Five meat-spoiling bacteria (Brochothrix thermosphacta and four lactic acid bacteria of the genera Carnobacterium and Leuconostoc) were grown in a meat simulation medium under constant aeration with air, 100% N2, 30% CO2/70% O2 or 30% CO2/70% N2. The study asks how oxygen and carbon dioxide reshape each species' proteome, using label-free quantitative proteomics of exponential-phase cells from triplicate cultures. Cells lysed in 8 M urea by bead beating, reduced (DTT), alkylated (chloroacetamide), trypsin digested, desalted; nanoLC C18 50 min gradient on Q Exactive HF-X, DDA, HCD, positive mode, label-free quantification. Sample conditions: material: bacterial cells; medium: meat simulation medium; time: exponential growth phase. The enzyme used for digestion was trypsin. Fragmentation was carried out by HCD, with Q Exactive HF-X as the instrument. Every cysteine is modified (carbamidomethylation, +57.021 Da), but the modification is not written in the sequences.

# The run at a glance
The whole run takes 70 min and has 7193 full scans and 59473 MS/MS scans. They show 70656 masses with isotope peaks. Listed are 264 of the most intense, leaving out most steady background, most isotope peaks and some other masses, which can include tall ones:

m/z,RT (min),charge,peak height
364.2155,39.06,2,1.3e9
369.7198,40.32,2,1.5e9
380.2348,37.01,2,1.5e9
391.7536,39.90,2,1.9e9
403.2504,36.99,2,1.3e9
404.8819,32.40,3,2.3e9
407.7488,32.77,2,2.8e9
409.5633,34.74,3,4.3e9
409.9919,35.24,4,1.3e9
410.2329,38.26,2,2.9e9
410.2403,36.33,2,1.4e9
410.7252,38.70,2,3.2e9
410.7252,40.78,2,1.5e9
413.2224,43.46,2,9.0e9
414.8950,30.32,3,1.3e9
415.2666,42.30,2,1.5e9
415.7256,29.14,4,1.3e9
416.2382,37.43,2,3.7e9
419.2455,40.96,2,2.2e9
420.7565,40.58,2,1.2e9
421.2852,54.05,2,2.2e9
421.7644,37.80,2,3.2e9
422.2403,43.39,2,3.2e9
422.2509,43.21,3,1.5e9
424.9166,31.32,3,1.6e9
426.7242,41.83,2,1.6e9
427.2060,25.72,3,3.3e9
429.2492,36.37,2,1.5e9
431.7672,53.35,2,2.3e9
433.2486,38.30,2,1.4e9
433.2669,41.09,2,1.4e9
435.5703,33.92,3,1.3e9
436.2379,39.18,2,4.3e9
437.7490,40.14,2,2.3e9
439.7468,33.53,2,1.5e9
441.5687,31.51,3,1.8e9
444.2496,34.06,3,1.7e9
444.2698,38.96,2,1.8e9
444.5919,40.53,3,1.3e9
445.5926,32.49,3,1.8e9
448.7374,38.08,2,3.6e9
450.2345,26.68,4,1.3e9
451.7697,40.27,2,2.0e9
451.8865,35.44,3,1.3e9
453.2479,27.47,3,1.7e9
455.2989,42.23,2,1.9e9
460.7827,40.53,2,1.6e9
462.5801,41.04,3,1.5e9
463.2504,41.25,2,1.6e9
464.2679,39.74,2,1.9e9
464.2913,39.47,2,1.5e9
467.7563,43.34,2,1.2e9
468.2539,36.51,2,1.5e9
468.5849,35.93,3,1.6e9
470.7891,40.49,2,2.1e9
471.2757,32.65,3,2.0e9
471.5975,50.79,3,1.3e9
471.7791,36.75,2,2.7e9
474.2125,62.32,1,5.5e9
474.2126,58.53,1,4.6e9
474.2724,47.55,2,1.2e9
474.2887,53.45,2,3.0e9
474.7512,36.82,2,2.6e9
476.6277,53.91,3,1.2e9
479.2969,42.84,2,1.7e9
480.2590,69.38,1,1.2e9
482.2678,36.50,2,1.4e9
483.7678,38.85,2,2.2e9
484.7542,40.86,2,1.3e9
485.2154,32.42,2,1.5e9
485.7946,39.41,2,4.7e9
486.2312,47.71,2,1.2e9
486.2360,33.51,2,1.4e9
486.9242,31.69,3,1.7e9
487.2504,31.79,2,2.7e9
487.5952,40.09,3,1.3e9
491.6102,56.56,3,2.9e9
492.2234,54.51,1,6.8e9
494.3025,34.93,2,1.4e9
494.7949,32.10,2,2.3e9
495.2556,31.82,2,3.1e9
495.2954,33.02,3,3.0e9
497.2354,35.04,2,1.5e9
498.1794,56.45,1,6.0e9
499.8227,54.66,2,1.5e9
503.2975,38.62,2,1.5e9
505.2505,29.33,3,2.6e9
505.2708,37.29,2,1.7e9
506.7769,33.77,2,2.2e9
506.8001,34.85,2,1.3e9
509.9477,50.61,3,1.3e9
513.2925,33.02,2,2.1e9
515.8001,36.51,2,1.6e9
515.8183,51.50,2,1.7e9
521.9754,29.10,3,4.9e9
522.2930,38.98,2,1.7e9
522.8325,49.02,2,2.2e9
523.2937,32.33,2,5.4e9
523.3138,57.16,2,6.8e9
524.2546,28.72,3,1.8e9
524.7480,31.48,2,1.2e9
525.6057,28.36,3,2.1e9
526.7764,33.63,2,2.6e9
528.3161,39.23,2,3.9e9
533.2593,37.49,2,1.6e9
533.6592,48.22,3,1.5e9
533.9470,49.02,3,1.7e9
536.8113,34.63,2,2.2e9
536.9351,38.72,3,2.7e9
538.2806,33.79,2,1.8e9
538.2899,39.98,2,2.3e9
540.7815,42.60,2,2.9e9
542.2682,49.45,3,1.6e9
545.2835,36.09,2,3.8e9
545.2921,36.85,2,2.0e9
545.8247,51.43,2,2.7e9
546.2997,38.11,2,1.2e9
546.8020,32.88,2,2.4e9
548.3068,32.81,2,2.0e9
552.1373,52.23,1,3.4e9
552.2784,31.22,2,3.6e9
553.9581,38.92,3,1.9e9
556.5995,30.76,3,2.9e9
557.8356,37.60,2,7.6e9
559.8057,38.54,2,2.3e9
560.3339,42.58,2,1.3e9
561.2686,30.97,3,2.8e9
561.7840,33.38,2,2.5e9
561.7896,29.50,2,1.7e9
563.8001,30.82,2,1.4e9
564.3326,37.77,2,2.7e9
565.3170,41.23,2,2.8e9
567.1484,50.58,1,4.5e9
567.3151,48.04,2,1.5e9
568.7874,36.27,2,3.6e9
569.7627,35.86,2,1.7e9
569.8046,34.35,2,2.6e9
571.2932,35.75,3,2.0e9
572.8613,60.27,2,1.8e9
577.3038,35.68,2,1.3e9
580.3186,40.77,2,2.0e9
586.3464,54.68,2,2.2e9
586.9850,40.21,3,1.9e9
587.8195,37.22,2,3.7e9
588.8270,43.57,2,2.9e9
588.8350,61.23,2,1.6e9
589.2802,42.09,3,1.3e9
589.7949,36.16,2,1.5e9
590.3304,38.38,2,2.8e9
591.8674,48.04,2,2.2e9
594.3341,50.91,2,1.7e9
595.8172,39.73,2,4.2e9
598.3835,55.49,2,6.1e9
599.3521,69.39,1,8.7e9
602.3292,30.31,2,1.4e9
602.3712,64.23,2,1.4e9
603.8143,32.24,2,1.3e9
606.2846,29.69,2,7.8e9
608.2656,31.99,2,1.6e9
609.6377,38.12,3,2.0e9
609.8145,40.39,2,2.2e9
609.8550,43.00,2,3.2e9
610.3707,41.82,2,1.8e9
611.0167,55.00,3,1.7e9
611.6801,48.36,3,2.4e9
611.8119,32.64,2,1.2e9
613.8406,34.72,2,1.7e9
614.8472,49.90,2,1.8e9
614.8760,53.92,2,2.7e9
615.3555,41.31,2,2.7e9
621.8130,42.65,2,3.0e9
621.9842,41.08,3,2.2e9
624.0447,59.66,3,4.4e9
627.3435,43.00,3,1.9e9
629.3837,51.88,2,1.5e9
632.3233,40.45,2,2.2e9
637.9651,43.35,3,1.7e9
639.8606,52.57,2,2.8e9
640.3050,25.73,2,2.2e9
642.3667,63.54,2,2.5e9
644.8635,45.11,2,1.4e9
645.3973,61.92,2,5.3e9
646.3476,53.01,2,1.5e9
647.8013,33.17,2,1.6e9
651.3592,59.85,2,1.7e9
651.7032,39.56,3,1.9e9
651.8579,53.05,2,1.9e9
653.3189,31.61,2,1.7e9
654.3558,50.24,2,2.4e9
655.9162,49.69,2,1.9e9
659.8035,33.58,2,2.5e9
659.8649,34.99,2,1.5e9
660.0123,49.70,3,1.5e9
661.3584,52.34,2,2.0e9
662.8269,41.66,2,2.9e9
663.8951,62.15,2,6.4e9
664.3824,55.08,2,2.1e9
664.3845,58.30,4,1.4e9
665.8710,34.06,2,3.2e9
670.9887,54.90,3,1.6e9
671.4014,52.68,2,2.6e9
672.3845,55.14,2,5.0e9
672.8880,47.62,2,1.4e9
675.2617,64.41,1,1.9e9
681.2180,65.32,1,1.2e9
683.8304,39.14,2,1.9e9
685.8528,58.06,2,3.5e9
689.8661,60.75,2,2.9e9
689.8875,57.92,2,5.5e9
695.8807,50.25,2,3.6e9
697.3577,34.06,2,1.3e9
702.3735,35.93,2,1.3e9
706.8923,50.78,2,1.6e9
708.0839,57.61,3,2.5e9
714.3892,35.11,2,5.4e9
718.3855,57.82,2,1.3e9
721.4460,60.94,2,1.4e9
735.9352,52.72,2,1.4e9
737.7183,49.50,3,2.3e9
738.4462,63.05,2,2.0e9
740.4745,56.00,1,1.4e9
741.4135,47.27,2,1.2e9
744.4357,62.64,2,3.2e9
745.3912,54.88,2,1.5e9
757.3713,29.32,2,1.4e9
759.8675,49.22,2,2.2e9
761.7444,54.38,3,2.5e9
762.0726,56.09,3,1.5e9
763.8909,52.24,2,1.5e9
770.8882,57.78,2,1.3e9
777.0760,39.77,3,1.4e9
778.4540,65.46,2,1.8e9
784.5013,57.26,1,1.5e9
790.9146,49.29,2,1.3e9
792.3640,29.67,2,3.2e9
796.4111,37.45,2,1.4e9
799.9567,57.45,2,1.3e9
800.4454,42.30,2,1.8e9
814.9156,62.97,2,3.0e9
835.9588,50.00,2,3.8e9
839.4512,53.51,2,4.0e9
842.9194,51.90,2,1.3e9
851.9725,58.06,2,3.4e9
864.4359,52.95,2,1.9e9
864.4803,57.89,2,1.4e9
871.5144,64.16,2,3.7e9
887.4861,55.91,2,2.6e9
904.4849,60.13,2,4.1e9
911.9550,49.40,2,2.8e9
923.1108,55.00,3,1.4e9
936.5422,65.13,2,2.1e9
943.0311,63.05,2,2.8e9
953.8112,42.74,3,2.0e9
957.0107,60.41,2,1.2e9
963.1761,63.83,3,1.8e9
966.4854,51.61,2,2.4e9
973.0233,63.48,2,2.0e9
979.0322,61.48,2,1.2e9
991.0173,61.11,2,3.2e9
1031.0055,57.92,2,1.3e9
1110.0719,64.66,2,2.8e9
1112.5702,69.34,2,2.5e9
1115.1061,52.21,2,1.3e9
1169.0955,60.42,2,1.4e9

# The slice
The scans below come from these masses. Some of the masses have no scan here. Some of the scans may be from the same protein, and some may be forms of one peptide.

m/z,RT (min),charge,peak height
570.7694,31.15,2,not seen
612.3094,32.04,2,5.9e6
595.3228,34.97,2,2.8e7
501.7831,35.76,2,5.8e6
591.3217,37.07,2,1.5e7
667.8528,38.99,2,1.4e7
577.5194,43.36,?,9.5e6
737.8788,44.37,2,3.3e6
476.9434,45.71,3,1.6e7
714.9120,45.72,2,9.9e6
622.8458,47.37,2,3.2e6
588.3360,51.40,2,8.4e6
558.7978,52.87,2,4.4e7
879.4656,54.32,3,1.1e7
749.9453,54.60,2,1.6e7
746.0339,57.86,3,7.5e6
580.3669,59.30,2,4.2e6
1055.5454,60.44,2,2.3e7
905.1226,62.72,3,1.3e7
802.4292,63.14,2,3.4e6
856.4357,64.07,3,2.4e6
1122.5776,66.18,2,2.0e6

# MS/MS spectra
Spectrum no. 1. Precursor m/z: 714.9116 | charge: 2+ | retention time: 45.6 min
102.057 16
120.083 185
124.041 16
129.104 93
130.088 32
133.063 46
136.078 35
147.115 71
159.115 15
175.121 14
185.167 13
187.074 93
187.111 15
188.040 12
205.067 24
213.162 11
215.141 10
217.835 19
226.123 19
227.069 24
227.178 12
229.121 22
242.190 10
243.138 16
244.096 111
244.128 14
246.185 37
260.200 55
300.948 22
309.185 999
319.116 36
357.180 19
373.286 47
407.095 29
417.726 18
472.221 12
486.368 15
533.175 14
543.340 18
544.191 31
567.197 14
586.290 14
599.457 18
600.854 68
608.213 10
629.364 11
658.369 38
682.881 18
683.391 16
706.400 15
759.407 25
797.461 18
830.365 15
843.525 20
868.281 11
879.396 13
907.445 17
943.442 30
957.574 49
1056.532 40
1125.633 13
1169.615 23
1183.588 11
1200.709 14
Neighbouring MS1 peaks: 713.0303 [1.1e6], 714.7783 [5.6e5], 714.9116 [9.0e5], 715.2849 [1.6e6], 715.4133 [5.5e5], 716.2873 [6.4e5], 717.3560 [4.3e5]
Marked peaks: y1 +K 147.115; y2 +L 260.200; y3 +L 373.286; y4 +I 486.368; y5 +I 599.457; y7 +ED 843.525; y8 +N 957.574; y9(2+) +K 543.340; y10 +D 1200.709; y10(2+) 600.854; y11(2+) +D 658.369; b2 +ID 229.121; b5 +DKN 586.290; b7 +ED 830.365; b8 +I 943.442; b8(2+) 472.221; b9 +I 1056.532; b10 +L 1169.615; y1-H2O 129.104; y1-NH3 130.088; y2-H2O 242.190; prec-NH3(2+) 706.400; imm(E) 102.057
Shortlist:
#1 IDDKNEDIILLK (confident)
Protein: 3'-5' exonuclease (CKN69_08465, A0A5F0MEL2)

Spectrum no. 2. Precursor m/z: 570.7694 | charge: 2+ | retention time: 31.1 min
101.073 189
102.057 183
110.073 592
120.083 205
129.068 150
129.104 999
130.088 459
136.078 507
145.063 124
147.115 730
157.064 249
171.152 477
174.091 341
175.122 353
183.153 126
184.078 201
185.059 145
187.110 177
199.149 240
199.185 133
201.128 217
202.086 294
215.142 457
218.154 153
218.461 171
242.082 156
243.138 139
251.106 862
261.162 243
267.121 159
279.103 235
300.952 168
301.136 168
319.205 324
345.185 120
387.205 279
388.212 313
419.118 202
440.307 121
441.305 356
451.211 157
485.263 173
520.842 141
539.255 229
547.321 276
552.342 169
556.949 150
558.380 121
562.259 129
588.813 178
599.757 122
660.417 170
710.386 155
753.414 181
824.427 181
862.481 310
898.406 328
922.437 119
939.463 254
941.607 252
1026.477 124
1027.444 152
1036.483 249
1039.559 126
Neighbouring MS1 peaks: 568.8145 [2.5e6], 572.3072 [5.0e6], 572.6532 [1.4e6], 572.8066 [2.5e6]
Marked peaks: y1 +K 147.115; y2 +A 218.154; y3 +T 319.205; y5 +DI 547.321; y6 +Y 710.386; y7 +N 824.427; y8 +D 939.463; y9 +S 1026.477; b2 +NS 202.086; y1-H2O 129.104; y1-NH3 130.088; y2-NH3 201.128; y8-NH3 922.437; b2-H2O 184.078; b2-NH3 185.059; a2 174.091; prec-NH3(2+) 562.259; imm(Y) 136.078
Shortlist:
#1 NSDNYDITAK (confident)
Protein: WxL domain-containing protein (CKN69_07125, A0A7Z8D0K4)

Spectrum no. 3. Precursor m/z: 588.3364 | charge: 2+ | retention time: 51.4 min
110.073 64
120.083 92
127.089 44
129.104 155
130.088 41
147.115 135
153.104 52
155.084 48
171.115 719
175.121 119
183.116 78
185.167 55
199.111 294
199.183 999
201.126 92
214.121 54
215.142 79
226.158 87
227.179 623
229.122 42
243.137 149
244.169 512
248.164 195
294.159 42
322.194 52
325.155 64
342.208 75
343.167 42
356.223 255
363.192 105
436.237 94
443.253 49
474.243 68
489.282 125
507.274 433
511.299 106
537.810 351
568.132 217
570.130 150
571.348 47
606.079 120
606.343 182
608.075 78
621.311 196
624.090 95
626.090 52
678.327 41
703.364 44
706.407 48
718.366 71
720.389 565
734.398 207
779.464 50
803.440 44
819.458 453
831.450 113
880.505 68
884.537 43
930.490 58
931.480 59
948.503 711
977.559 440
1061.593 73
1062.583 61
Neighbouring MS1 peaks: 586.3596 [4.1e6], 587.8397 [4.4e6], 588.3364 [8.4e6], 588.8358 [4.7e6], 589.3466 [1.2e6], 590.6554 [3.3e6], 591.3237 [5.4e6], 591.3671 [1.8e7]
Marked peaks: y1 +K 147.115; y2 +P 244.169; y7 880.505; y8 +P 977.559; y8(2+) 489.282; y9(2+) +P 537.810; b2 +TP 199.111; y1-H2O 129.104; y1-NH3 130.088; y2-H2O 226.158; a2 171.115; internal PTFQ 474.243; internal PTFQF 621.311; internal PPTFQF 718.366; internal PTFQFI 734.398; imm(F) 120.083
Shortlist:
#1 TPPTFQFIPK (confident)
Protein: DUF72 domain-containing protein (CKN69_04605, A0A2R8A3K3)

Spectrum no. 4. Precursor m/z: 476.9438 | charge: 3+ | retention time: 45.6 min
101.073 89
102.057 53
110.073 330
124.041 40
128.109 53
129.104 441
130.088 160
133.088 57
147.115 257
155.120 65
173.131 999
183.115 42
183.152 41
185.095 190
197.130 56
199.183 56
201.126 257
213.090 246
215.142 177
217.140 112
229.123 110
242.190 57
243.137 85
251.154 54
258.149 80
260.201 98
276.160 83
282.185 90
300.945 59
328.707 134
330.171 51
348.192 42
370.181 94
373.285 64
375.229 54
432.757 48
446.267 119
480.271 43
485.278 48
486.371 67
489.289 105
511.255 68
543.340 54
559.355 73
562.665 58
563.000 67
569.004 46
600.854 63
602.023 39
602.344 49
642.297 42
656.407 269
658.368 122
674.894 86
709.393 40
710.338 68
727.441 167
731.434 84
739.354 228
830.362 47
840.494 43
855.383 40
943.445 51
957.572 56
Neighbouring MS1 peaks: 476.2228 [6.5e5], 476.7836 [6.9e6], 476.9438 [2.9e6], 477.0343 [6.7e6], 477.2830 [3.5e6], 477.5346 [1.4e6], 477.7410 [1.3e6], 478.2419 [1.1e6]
The same neutral mass as scan 1, at another charge and at about the same time. Shared peaks include that scan's y1, y2, y3, y4, y8, y9(2+), y10(2+) and y11(2+).
Marked peaks: y1 +K 147.115; y2 +L 260.201; y3 +L 373.285; y4 +I 486.371; y8 957.572; y9(2+) +K 543.340; y10(2+) +D 600.854; y11(2+) +D 658.368; b2 +ID 229.123; b7 830.362; b8 +I 943.445; y1-H2O 129.104; y1-NH3 130.088; y2-H2O 242.190; a2 201.126; imm(E) 102.057
Shortlist:
#1 IDDKNEDIILLK (confident)
Protein: 3'-5' exonuclease (CKN69_08465, A0A5F0MEL2)
Likely interfering peptide: TVEILKQDLHAPLAVEK (4+), giving y2 276.160; b3 330.171; y3 375.229; y4 446.267; y5 559.355; y6 656.407; y7 727.441

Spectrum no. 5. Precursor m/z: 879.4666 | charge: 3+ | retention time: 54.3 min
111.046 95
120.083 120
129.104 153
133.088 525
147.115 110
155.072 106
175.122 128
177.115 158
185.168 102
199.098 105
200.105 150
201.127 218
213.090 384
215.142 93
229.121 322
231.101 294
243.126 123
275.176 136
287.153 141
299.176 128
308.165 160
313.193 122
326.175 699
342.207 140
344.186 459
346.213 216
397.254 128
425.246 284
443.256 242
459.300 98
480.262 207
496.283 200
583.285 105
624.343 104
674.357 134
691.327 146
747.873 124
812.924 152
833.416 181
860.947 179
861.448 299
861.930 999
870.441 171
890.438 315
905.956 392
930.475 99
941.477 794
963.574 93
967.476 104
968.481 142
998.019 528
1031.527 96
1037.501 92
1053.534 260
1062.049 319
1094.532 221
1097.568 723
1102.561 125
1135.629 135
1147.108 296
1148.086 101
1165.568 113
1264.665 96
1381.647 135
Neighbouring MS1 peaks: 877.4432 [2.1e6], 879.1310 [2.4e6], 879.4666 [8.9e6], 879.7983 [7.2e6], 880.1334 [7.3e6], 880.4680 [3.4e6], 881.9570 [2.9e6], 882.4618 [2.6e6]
Marked peaks: y1 +K 147.115; y2 +Q 275.176; y3 +A 346.213; y4 +L 459.300; y8 963.574; y10 +GD 1135.629; y11 +E 1264.665; y15(2+) 812.924; y16(2+) +D 870.441; y17(2+) +A 905.956; y18(2+) +A 941.477; y19(2+) +L 998.019; y20(2+) +Q 1062.049; y21(2+) +A 1097.568; y22(2+) +V 1147.108; b2 +ET 231.101; b3 +I 344.186; b4 +V 443.256; y1-H2O 129.104; y16-NH3(2+) 861.930; y20-NH3(2+) 1053.534; b2-H2O 213.090; b3-H2O 326.175; b4-H2O 425.246; b5-H2O 496.283; b6-H2O 624.343; internal AQ 200.105; internal TI 215.142; internal VAQ 299.176; internal AQL 313.193; imm(F) 120.083
Shortlist:
#1 ETIVAQLAADTSTAEGDKQTFLAQK (confident)
Protein: Peptidoglycan DD-metalloendopeptidase family protein (MX635_02610, A0A2R8A3V0)

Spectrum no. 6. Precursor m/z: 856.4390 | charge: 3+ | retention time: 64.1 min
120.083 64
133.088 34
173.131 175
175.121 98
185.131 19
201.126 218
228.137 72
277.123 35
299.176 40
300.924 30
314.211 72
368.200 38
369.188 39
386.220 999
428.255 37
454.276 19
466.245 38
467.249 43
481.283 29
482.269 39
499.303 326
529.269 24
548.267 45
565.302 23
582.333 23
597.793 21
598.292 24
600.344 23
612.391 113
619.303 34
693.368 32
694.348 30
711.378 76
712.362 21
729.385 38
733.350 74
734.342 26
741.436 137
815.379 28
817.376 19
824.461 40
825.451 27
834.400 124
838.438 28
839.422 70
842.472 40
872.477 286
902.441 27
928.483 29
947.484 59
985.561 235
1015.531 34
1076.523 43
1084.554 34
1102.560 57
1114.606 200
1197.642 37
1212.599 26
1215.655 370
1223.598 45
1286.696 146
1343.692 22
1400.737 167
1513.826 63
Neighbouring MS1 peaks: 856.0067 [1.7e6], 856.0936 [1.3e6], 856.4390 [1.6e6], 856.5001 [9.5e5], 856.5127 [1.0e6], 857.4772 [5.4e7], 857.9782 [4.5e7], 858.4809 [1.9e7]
Marked peaks: y1 +R 175.121; y4 +NMQ 548.267; y5 +A 619.303; y6 +N 733.350; y7 +T 834.400; y8 +I 947.484; y9 +E 1076.523; y10 +F 1223.598; b7 815.379; b8 +I 928.483; b12 1343.692; y7-NH3 817.376; b11-H2O 1212.599; imm(F) 120.083
Shortlist:
#1 KEDIAEEINSTLFEITNANMQR picked at isotope +1 (probable)
Protein: 3'-5' exonuclease (CKN69_08465, A0A5F0MEL2)

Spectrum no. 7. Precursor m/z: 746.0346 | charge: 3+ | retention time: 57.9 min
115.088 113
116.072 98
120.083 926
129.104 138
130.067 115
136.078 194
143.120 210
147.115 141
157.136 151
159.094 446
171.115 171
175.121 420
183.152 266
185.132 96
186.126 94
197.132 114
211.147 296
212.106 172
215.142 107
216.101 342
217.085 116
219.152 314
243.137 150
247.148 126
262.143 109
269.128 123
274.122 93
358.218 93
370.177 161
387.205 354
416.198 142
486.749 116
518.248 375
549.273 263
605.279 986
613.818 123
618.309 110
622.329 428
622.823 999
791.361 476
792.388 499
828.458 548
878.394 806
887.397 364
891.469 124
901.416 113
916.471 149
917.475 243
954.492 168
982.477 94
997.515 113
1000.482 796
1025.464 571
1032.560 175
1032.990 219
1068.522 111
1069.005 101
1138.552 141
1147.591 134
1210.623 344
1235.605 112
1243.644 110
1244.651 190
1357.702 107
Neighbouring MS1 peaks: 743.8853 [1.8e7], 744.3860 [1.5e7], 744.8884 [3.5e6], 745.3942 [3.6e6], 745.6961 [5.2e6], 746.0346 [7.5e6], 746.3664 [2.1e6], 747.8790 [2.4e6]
Marked peaks: y1 +R 175.121; y3 +PD 387.205; y4 +M 518.248; y5 +S 605.279; y6 +W 791.361; y7 +S 878.394; y8 +F 1025.464; y9 +L 1138.552; y10 +P 1235.605; y10(2+) 618.309; y18(2+) 1032.990; b2 +VA 171.115; b9 887.397; b10 +L 1000.482; b11(2+) +P 549.273; b12 +L 1210.623; b13 +F 1357.702; y3-NH3 370.177; b10-H2O 982.477; a2 143.120; internal LP-CO 183.152; internal LP 211.147; internal GTG 216.101; internal SW 274.122; internal PLF 358.218; imm(F) 120.083; imm(W) 159.094
Shortlist:
#1 VAGTGDRDDLPLFSWSMPDR picked at isotope +1 (confident)
Protein: WxL domain-containing protein (CKN69_07125, A0A7Z8D0K4)

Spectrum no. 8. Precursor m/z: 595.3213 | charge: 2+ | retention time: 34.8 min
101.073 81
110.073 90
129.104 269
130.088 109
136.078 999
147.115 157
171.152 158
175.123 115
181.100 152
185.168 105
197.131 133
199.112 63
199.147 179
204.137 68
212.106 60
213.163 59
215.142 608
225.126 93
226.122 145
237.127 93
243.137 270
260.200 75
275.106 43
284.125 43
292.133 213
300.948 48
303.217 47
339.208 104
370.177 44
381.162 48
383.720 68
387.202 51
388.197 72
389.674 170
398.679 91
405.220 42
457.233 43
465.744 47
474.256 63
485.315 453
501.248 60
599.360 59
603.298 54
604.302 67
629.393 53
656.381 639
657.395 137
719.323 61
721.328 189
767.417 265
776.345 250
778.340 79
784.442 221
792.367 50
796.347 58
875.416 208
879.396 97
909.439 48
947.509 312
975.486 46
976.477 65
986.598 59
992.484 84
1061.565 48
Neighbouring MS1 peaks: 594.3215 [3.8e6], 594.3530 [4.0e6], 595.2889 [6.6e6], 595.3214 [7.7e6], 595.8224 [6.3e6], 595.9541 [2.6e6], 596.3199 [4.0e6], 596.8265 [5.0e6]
Marked peaks: y1 +K 147.115; y2 +L 260.200; y4 +PQ 485.315; y5 +N 599.360; y6 +G 656.381; y7 +Q 784.442; y8 +Y 947.509; y8(2+) 474.256; b2 +EL 243.137; y1-H2O 129.104; y1-NH3 130.088; y7-NH3 767.417; y8-NH3(2+) 465.744; b2-H2O 225.126; a2 215.142; internal NP 212.106; internal PQ 226.122; internal YQ 292.133; internal PQL 339.208; internal LYQ 405.220; imm(Q) 101.073; imm(Y) 136.078
Shortlist:
#1 ELYQGNPQLK (confident)
Protein: 3'-5' exonuclease (CKN69_08465, A0A5F0MEL2)
Likely interfering peptide: VVISAPASGDM[Oxidation]K (2+), giving b2 199.147; y7 721.328; y8 792.367; y9 879.396; y10 992.484

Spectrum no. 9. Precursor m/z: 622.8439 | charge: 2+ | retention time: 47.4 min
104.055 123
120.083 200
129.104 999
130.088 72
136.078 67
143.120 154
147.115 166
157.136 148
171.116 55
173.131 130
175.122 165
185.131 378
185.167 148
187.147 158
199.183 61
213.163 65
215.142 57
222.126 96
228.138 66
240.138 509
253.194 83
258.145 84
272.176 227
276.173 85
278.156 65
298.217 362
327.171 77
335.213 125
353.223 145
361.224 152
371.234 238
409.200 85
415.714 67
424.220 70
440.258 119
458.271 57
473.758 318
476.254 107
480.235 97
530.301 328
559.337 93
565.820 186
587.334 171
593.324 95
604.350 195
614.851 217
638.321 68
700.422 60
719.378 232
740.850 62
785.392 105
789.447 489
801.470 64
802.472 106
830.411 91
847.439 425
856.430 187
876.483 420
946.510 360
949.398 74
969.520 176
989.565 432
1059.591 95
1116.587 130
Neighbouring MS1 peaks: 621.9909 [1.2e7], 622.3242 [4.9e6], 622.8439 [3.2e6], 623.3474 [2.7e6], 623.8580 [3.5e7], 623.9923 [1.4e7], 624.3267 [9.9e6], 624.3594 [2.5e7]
Marked peaks: y1 +K 147.115; y5 638.321; y6 +F 785.392; y7 +A 856.430; y8 +I 969.520; y9 +F 1116.587; b2 +KF 276.173; y1-H2O 129.104; y1-NH3 130.088; y8-H2O(2+) 476.254; imm(F) 120.083
Shortlist:
#1 KFIAFTFQDK (probable)
Protein: 3'-5' exonuclease (CKN69_08465, A0A5F0MEL2)

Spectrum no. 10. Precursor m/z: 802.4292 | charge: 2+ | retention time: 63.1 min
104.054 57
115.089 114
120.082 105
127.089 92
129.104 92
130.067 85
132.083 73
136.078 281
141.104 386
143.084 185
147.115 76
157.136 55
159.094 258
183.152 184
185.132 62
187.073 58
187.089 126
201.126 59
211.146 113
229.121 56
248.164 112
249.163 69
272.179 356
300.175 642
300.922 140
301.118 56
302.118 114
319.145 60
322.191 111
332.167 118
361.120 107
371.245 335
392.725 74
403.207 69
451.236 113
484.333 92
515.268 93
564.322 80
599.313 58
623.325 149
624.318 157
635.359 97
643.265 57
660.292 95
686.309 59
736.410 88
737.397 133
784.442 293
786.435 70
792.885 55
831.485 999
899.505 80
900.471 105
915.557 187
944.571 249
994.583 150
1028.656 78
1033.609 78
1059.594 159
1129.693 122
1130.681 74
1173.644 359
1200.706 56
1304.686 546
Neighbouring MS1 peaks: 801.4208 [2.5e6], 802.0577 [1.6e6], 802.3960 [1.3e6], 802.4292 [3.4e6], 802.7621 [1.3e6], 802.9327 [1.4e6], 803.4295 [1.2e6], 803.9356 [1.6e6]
Marked peaks: y2 +FR 322.191; y3 +E 451.236; y4 +I 564.322; y5 +A 635.359; y7 +PV 831.485; y8 +L 944.571; y9 +D 1059.594; y10 +N 1173.644; y11 +M 1304.686; b2 +IW 300.175; b5 +MND 660.292; b5-NH3 643.265; a2 272.179; internal LP-CO 183.152; internal DL-CO 201.126; internal LP 211.146; internal DL 229.121; internal MND 361.120; imm(M) 104.054; imm(F) 120.082; imm(W) 159.094
Shortlist:
#1 IWMNDLPVAIEFR (confident)
Protein: DUF72 domain-containing protein (CKN69_04605, A0A2R8A3K3)
Likely interfering peptide: AIM[Oxidation]AATLGNLFIPRV (2+), giving b2 185.132; b3 332.167; y3 371.245; b4 403.207; y4 484.333; y8 915.557; y10 1129.693

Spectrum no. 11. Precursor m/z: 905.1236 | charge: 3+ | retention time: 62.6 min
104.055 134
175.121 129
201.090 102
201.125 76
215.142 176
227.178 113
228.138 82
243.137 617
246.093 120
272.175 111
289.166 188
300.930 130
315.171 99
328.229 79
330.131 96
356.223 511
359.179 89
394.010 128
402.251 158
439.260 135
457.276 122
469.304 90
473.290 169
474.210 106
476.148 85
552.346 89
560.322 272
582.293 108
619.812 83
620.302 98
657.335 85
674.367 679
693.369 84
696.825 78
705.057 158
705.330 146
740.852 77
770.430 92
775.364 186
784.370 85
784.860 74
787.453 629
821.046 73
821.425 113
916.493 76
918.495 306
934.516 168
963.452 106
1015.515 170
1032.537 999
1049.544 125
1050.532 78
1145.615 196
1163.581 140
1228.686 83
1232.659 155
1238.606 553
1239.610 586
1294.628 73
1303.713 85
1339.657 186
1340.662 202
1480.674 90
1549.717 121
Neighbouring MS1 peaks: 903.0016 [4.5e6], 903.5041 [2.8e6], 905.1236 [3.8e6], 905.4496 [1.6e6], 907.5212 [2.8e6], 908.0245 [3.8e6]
Marked peaks: y1 +R 175.121; y2 +N 289.166; y3 +L 402.251; y4 +A 473.290; y5 +S 560.322; y6 +N 674.367; y7 +L 787.453; y8 +M 918.495; y9 +N 1032.537; y10 +I 1145.615; y11 +S 1232.659; b2 +EA 201.090; b3 +E 330.131; b6 +ILH 693.369; b7 +Q 821.425; b8 +I 934.516; b9 +D 1049.544; b10 +N 1163.581; b10(2+) 582.293; b11 +M 1294.628; b12(2+) +D 705.330; b13 +A 1480.674; b13(2+) 740.852; b14(2+) +S 784.370; b17(2+) +INM 963.452; y6-NH3 657.335; y7-NH3 770.430; y9-NH3 1015.515; b8-H2O 916.493; b12-NH3(2+) 696.825; b14-H2O 1549.717; b14-H2O(2+) 775.364; internal SI 201.125; internal EI-CO 215.142; internal IL 227.178; internal IN 228.138; internal EI 243.137; internal NM 246.093; internal SIN 315.171; internal EIL 356.223; internal INM 359.179; internal IDNM 474.210; internal DNMD 476.148; imm(M) 104.055
Shortlist:
#1 EAEILHQIDNMDASINMLNSALNR picked at isotope +1 (confident)
Protein: 3'-5' exonuclease (CKN69_08465, A0A5F0MEL2)

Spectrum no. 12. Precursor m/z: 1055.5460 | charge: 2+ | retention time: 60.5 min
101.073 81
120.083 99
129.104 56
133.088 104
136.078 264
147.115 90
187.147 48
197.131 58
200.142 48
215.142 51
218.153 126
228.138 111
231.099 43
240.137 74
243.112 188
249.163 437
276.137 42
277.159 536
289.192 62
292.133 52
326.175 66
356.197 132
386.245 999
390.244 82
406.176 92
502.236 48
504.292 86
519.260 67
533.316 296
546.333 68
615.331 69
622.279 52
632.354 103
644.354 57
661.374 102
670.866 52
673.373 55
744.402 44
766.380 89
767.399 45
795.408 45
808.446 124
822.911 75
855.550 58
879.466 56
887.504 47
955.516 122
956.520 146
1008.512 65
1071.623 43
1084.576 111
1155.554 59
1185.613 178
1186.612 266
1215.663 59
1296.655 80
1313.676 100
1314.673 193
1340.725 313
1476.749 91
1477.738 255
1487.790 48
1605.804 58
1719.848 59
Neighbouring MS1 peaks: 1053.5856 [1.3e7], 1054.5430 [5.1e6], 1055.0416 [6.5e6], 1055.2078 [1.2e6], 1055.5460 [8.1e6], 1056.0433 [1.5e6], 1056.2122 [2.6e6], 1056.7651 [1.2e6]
Marked peaks: y1 +K 147.115; y2 +A 218.153; y3 +A 289.192; y4 +P 386.245; y5 +F 533.316; y6 +Q 661.374; y7 +F 808.446; y8 +F 955.516; y10 +TE 1185.613; y11 +Q 1313.676; y12 +Y 1476.749; b2 +YL 277.159; b3 +L 390.244; b4 +N 504.292; b5 +Q 632.354; b6 +Y 795.408; y1-H2O 129.104; y2-H2O 200.142; y6-NH3 644.354; y11-NH3 1296.655; a2 249.163; internal LN 228.138; internal TE 231.099; internal PAA 240.137; internal NQ 243.112; internal FQ 276.137; internal QY 292.133; internal LNQ 356.197; internal NQY 406.176; internal LNQY 519.260; imm(Q) 101.073; imm(F) 120.083; imm(Y) 136.078; y8 13C 956.520; y10 13C 1186.612; y11 13C 1314.673
Shortlist:
#1 YLLNQYQTEFFQFPAAK picked at isotope +2 (probable)
Protein: 3'-5' exonuclease (CKN69_08465, A0A5F0MEL2)

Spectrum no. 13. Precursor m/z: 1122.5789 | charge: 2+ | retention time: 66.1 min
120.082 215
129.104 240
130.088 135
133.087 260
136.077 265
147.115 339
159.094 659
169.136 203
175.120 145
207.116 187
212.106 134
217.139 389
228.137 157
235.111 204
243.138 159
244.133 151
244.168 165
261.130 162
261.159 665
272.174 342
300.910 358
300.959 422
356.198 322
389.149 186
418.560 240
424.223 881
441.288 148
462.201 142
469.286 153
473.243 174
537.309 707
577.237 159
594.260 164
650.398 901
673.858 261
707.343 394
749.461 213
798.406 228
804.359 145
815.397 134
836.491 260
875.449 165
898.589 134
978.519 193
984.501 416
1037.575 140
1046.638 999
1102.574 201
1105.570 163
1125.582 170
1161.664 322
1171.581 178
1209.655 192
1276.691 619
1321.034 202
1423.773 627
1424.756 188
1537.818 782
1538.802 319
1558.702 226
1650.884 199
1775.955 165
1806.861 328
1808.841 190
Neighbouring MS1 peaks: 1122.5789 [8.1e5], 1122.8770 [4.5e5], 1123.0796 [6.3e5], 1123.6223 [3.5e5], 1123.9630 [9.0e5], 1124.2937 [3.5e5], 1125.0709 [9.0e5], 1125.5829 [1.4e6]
Marked peaks: y1 +K 147.115; y2 +N 261.159; y3 +Y 424.223; y4 +L 537.309; y5 +L 650.398; y6 +V 749.461; y7 +S 836.491; y9 +PL 1046.638; y10 +D 1161.664; y11 +D 1276.691; y12 +F 1423.773; y13 +N 1537.818; y14 +L 1650.884; b2 +AY 235.111; b6 594.260; b7 +L 707.343; y1-H2O 129.104; y1-NH3 130.088; y2-NH3 244.133; b5-H2O 462.201; b6-NH3 577.237; b8-NH3 804.359; a2 207.116; internal NL 228.137; imm(F) 120.082; imm(Y) 136.077
Shortlist:
#1 AYSGTNLNFDDPLSVLLYNK (confident)
Protein: WxL domain-containing protein (CKN69_07125, A0A7Z8D0K4)

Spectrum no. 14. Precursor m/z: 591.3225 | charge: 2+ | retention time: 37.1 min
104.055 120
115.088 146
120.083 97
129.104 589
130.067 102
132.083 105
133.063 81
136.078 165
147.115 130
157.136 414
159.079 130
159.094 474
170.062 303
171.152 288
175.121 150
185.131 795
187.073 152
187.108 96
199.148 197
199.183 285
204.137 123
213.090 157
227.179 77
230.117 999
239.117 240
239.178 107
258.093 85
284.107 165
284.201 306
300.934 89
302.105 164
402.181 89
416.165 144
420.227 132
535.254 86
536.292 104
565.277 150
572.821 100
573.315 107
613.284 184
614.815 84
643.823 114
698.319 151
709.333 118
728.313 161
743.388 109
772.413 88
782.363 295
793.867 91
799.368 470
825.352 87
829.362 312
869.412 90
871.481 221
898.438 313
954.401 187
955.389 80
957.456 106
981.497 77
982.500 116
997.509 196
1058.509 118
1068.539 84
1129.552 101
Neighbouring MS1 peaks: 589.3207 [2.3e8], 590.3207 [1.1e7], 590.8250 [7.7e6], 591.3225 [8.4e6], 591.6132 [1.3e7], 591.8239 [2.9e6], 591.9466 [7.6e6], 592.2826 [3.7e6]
Marked peaks: y1 +R 175.121; y4 +SAS 420.227; y5 +D 535.254; y6 +Y 698.319; y7 +T 799.368; y8 +V 898.438; y9 +V 997.509; y10 +A 1068.539; b2 +IA 185.131; b3 +V 284.201; a2 157.136; imm(Y) 136.078
Shortlist:
#1 IAVVTYDSASR (confident)
Protein: WxL domain-containing protein (CKN69_07125, A0A7Z8D0K4)
Likely interfering peptide: WNEDVATKTDSMYGR (3+), giving y5 613.284; y6 728.313; y7 829.362; y8 957.456; y9 1058.509; y10 1129.552

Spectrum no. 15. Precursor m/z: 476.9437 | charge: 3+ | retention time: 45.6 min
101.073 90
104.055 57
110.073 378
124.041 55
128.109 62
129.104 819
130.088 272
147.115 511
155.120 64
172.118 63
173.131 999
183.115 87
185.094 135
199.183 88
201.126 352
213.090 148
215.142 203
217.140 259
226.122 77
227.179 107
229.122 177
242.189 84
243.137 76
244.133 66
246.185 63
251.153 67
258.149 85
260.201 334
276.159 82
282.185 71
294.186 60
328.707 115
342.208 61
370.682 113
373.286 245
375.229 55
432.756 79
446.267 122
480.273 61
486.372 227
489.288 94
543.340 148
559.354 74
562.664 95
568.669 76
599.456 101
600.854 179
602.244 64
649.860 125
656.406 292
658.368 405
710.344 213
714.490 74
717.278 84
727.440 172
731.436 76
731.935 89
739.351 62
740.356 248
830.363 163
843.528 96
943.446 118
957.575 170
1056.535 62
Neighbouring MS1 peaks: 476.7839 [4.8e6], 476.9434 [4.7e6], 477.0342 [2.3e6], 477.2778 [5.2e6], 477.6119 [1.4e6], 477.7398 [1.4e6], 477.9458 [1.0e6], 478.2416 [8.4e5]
The same precursor as scan 4 and at about the same time. The peaks in common include that scan's y1, y2, y3, y4, y8, y9(2+), y10(2+) and y11(2+).
Marked peaks: y1 +K 147.115; y2 +L 260.201; y3 +L 373.286; y4 +I 486.372; y5 +I 599.456; y6 +D 714.490; y7 +E 843.528; y8 +N 957.575; y9(2+) +K 543.340; y10(2+) +D 600.854; y11(2+) +D 658.368; b2 +ID 229.122; b7 830.363; b8 +I 943.446; b9 +I 1056.535; y1-H2O 129.104; y1-NH3 130.088; y2-H2O 242.189; y11-NH3(2+) 649.860; a2 201.126; internal DII 342.208
Shortlist:
#1 IDDKNEDIILLK (confident)
Protein: 3'-5' exonuclease (CKN69_08465, A0A5F0MEL2)
Likely interfering peptide: TVEILKQDLHAPLAVEK (4+), giving y2 276.159; y3 375.229; y4 446.267; y5 559.354; y6 656.406; y7 727.440

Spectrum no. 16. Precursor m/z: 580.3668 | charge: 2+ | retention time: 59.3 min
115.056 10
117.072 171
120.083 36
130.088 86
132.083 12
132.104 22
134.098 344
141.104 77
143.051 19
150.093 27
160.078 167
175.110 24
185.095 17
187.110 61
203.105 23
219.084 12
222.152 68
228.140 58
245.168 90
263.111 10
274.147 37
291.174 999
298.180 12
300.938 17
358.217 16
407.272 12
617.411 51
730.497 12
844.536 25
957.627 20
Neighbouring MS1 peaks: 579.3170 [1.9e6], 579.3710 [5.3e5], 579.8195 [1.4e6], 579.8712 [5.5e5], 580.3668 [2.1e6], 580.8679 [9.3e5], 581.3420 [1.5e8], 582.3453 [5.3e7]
Marked peaks: y3 +FIK 407.272; y5 +PI 617.411; y6 +I 730.497; y7 +N 844.536; y8 +L 957.627; b2 +TT 203.105; y1-NH3 130.088; b2-H2O 185.095; b3-H2O 298.180; a2 175.110; imm(F) 120.083
Shortlist:
#1 TTLNIPIFIK (probable)
Protein: WxL domain-containing protein (CKN69_07125, A0A7Z8D0K4)

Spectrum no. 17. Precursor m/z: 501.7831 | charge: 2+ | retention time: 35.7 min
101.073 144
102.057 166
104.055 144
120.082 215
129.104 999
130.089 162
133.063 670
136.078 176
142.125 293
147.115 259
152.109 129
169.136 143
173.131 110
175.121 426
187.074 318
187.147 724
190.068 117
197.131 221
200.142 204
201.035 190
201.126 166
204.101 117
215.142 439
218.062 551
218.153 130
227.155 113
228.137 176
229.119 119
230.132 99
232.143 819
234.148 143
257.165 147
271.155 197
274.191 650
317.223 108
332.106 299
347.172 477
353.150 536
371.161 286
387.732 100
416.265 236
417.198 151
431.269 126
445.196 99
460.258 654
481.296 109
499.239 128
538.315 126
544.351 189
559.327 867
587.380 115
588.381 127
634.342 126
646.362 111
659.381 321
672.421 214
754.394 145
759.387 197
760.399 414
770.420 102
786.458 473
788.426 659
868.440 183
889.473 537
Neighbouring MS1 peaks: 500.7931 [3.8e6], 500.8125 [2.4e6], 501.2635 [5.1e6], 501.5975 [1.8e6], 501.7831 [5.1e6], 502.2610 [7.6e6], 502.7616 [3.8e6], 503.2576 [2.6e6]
Marked peaks: y1 +K 147.115; y2 +A 218.153; y3 +V 317.223; y4 +N 431.269; y5 +L 544.351; y6 +D 659.381; y7 +E 788.426; y8 +T 889.473; b2 +LT 215.142; y1-H2O 129.104; y1-NH3 130.089; y2-H2O 200.142; y2-NH3 201.126; y7-H2O 770.420; b2-H2O 197.131; a2 187.147; imm(E) 102.057
Shortlist:
#1 LTEDLNVAK (confident)
Protein: WxL domain-containing protein (CKN69_07125, A0A7Z8D0K4)

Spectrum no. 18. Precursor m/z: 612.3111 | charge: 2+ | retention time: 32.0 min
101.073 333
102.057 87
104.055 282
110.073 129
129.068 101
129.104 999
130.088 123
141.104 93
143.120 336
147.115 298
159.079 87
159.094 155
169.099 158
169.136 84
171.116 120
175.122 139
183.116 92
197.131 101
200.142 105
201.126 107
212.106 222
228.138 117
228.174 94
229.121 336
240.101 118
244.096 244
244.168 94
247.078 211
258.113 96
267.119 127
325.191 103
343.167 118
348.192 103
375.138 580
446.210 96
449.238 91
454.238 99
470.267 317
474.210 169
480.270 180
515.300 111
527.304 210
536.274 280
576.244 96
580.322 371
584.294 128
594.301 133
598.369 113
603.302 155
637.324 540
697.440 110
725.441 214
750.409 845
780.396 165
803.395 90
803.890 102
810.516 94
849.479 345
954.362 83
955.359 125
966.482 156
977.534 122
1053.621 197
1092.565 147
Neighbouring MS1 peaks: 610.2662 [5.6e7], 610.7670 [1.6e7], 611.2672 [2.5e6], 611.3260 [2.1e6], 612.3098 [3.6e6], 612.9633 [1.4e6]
Marked peaks: y1 +K 147.115; y3 +SN 348.192; y4 +T 449.238; y5 +S 536.274; y6 +T 637.324; y7 +L 750.409; y8 +V 849.479; y9 +Q 977.534; y10 +D 1092.565; b2 +MD 247.078; b3 +Q 375.138; b4 +V 474.210; y1-H2O 129.104; y1-NH3 130.088; y9-H2O(2+) 480.270; a4 446.210; prec-H2O(2+) 603.302; internal DQV 343.167; imm(Q) 101.073; imm(M) 104.055
Shortlist:
#1 MDQVLTSTSNK (confident)
Protein: WxL domain-containing protein (CKN69_07125, A0A7Z8D0K4)

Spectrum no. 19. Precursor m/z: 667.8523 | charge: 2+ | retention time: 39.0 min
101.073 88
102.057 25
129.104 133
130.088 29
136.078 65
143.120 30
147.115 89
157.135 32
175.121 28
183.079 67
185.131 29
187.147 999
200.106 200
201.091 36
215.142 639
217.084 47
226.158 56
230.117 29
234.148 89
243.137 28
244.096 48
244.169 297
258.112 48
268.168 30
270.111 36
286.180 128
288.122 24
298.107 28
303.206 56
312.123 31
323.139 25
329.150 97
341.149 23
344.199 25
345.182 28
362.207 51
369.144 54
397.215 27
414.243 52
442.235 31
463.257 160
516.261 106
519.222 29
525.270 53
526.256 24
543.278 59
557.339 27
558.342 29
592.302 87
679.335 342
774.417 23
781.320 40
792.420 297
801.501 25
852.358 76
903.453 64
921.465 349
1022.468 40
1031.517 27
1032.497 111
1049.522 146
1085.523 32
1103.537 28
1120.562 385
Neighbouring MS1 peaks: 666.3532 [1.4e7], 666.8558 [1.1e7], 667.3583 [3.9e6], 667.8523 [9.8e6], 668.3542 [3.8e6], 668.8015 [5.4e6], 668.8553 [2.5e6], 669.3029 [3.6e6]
Marked peaks: y1 +K 147.115; y2 +S 234.148; y3 +Q 362.207; y4 +T 463.257; y5 +E 592.302; y6 +S 679.335; y7 +L 792.420; y8 +E 921.465; y9 +Q 1049.522; y10 +A 1120.562; b2 +TL 215.142; b3 +A 286.180; b4 +Q 414.243; y1-H2O 129.104; y1-NH3 130.088; y3-H2O 344.199; y3-NH3 345.182; y8-H2O 903.453; y9-H2O 1031.517; y9-NH3 1032.497; y9-H2O(2+) 516.261; y10-NH3 1103.537; b3-H2O 268.168; b4-NH3 397.215; b5-H2O 525.270; b5-NH3 526.256; a2 187.147; internal LA-CO 157.135; internal LA 185.131; internal AQ 200.106; internal SE 217.084; internal TQ 230.117; internal EL 243.137; internal QE 258.112; internal AQE 329.150; internal LAQE 442.235; imm(Q) 101.073; imm(E) 102.057
Shortlist:
#1 TLAQELSETQSK (confident)
Protein: Peptidoglycan DD-metalloendopeptidase family protein (MX635_02610, A0A2R8A3V0)
Likely interfering peptide: GADAGLAFDGDGDR (2+), giving y1 175.121; b3 244.096; y5 519.222; y7 781.320; y8 852.358; y10 1022.468

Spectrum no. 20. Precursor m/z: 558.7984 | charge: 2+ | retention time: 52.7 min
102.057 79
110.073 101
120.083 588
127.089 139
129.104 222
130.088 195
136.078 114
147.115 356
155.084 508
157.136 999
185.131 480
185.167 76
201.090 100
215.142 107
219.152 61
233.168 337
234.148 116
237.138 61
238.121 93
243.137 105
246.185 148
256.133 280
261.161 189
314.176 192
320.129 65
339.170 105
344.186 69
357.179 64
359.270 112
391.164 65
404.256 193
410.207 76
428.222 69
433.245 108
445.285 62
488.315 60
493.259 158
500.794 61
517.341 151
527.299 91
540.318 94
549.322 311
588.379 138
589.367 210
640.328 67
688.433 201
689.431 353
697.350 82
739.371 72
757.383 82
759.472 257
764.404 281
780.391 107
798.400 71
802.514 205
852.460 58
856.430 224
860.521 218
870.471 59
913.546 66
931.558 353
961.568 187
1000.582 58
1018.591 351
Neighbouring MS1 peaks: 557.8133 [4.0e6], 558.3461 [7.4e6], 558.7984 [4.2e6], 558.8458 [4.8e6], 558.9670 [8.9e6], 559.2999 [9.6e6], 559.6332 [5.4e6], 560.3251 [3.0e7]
Marked peaks: y1 +K 147.115; y7 856.430; b2 +FI 261.161; y1-NH3 130.088; a2 233.168; imm(F) 120.083
Shortlist:
#1 FIAFTFQDK (probable)
Protein: 3'-5' exonuclease (CKN69_08465, A0A5F0MEL2)

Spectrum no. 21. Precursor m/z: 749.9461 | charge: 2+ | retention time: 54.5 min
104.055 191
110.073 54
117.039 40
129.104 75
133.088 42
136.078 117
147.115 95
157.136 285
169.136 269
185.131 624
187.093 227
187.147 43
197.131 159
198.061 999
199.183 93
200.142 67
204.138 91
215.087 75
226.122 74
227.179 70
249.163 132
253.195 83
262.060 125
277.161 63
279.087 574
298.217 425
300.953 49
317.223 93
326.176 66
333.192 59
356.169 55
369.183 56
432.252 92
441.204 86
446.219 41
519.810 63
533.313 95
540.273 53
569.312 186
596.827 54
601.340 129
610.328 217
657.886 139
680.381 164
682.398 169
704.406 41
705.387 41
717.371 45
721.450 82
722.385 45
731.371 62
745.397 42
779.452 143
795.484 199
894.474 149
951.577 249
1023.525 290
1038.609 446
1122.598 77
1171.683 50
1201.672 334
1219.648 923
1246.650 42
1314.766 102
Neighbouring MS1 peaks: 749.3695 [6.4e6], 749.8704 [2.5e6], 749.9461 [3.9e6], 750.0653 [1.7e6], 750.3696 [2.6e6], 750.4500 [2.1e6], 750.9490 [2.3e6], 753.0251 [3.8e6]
Marked peaks: y1 +K 147.115; y2 +G 204.138; y3 +L 317.223; y4 +D 432.252; y5 +H 569.312; y6 +L 682.398; y7 +I 795.484; y9 +GV 951.577; y10 +S 1038.609; y10(2+) 519.810; y11 +Y 1201.672; y11(2+) 601.340; y12 +L 1314.766; y12(2+) 657.886; b2 +AL 185.131; b3 +L 298.217; b7 704.406; y1-H2O 129.104; a2 157.136; imm(H) 110.073; imm(Y) 136.078
Shortlist:
#1 ALLYSGVILHDLGK (confident)
Protein: 3'-5' exonuclease (CKN69_08465, A0A5F0MEL2)

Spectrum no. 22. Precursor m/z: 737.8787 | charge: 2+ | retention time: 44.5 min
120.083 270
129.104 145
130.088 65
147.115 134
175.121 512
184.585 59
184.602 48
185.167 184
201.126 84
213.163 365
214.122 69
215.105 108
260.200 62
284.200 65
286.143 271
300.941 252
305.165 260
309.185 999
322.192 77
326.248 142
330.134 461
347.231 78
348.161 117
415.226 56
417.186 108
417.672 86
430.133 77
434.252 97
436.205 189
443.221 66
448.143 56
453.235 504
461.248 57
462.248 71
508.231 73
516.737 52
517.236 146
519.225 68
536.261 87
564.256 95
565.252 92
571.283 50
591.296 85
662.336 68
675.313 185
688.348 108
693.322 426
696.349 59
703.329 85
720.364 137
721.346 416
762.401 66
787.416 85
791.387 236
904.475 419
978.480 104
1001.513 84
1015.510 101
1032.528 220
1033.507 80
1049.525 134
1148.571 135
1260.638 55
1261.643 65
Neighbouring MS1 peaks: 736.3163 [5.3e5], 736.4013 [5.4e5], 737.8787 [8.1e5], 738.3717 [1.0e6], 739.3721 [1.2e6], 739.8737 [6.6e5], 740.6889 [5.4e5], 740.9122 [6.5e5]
Marked peaks: y1 +K 147.115; y2 +I 260.200; y3 +S 347.231; y6 +EDA 662.336; y7 +E 791.387; y8 +L 904.475; y9 +Q 1032.528; y11 +DL 1260.638; y12(2+) +D 688.348; b2 +VD 215.105; b3 +D 330.134; b4 +L 443.221; b5 +Q 571.283; y1-H2O 129.104; y1-NH3 130.088; y9-NH3 1015.510; a4 415.226; y11 13C 1261.643
Shortlist:
#1 VDDLQLEEDASIK (confident)
Protein: acylphosphatase (CKN69_12540, A0A2R8A1J1)

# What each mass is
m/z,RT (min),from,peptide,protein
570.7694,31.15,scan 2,NSDNYDITAK,WxL domain-containing protein (A0A7Z8D0K4)
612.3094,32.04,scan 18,MDQVLTSTSNK,WxL domain-containing protein (A0A7Z8D0K4)
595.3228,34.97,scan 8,ELYQGNPQLK,3'-5' exonuclease (A0A5F0MEL2)
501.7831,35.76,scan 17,LTEDLNVAK,WxL domain-containing protein (A0A7Z8D0K4)
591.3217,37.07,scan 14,IAVVTYDSASR,WxL domain-containing protein (A0A7Z8D0K4)
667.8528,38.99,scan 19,TLAQELSETQSK,Peptidoglycan DD-metalloendopeptidase family protein (A0A2R8A3V0)
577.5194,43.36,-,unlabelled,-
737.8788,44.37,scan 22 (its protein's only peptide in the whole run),VDDLQLEEDASIK,acylphosphatase (A0A2R8A1J1) (rests on one peptide)
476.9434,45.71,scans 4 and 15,IDDKNEDIILLK,3'-5' exonuclease (A0A5F0MEL2)
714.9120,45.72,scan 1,IDDKNEDIILLK,3'-5' exonuclease (A0A5F0MEL2)
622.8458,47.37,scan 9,KFIAFTFQDK,3'-5' exonuclease (A0A5F0MEL2)
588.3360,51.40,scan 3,TPPTFQFIPK,DUF72 domain-containing protein (A0A2R8A3K3)
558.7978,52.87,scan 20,FIAFTFQDK,3'-5' exonuclease (A0A5F0MEL2)
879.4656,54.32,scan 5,ETIVAQLAADTSTAEGDKQTFLAQK,Peptidoglycan DD-metalloendopeptidase family protein (A0A2R8A3V0)
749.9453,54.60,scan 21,ALLYSGVILHDLGK,3'-5' exonuclease (A0A5F0MEL2)
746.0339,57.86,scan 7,VAGTGDRDDLPLFSWSMPDR picked at isotope +1,WxL domain-containing protein (A0A7Z8D0K4)
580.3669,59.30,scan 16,TTLNIPIFIK,WxL domain-containing protein (A0A7Z8D0K4)
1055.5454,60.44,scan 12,YLLNQYQTEFFQFPAAK picked at isotope +2,3'-5' exonuclease (A0A5F0MEL2)
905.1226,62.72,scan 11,EAEILHQIDNMDASINMLNSALNR picked at isotope +1,3'-5' exonuclease (A0A5F0MEL2)
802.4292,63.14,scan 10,IWMNDLPVAIEFR,DUF72 domain-containing protein (A0A2R8A3K3)
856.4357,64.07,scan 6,KEDIAEEINSTLFEITNANMQR picked at isotope +1,3'-5' exonuclease (A0A5F0MEL2)
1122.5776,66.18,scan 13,AYSGTNLNFDDPLSVLLYNK,WxL domain-containing protein (A0A7Z8D0K4)

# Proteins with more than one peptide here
- Scans 1, 4, 6, 8, 9, 11, 12, 15, 20 and 21: 8 peptides of 3'-5' exonuclease (CKN69_08465, A0A5F0MEL2). These scans cover residues 33-42, 74-83, 109-130, 134-150, 184-197, 235-246 and 268-291 of its 320 residues.
- Scans 2, 7, 13, 14, 16, 17 and 18: 7 peptides of WxL domain-containing protein (CKN69_07125, A0A7Z8D0K4). These scans cover residues 134-144, 166-175, 491-499, 520-539, 569-588, 788-797 and 1159-1169 of its 1243 residues.
- Scans 3 and 10: 2 peptides of DUF72 domain-containing protein (CKN69_04605, A0A2R8A3K3). These scans cover residues 55-64 and 128-140 of its 280 residues.
- Scans 5 and 19: 2 peptides of Peptidoglycan DD-metalloendopeptidase family protein (MX635_02610, A0A2R8A3V0). These scans cover residues 177-188 and 197-221 of its 423 residues.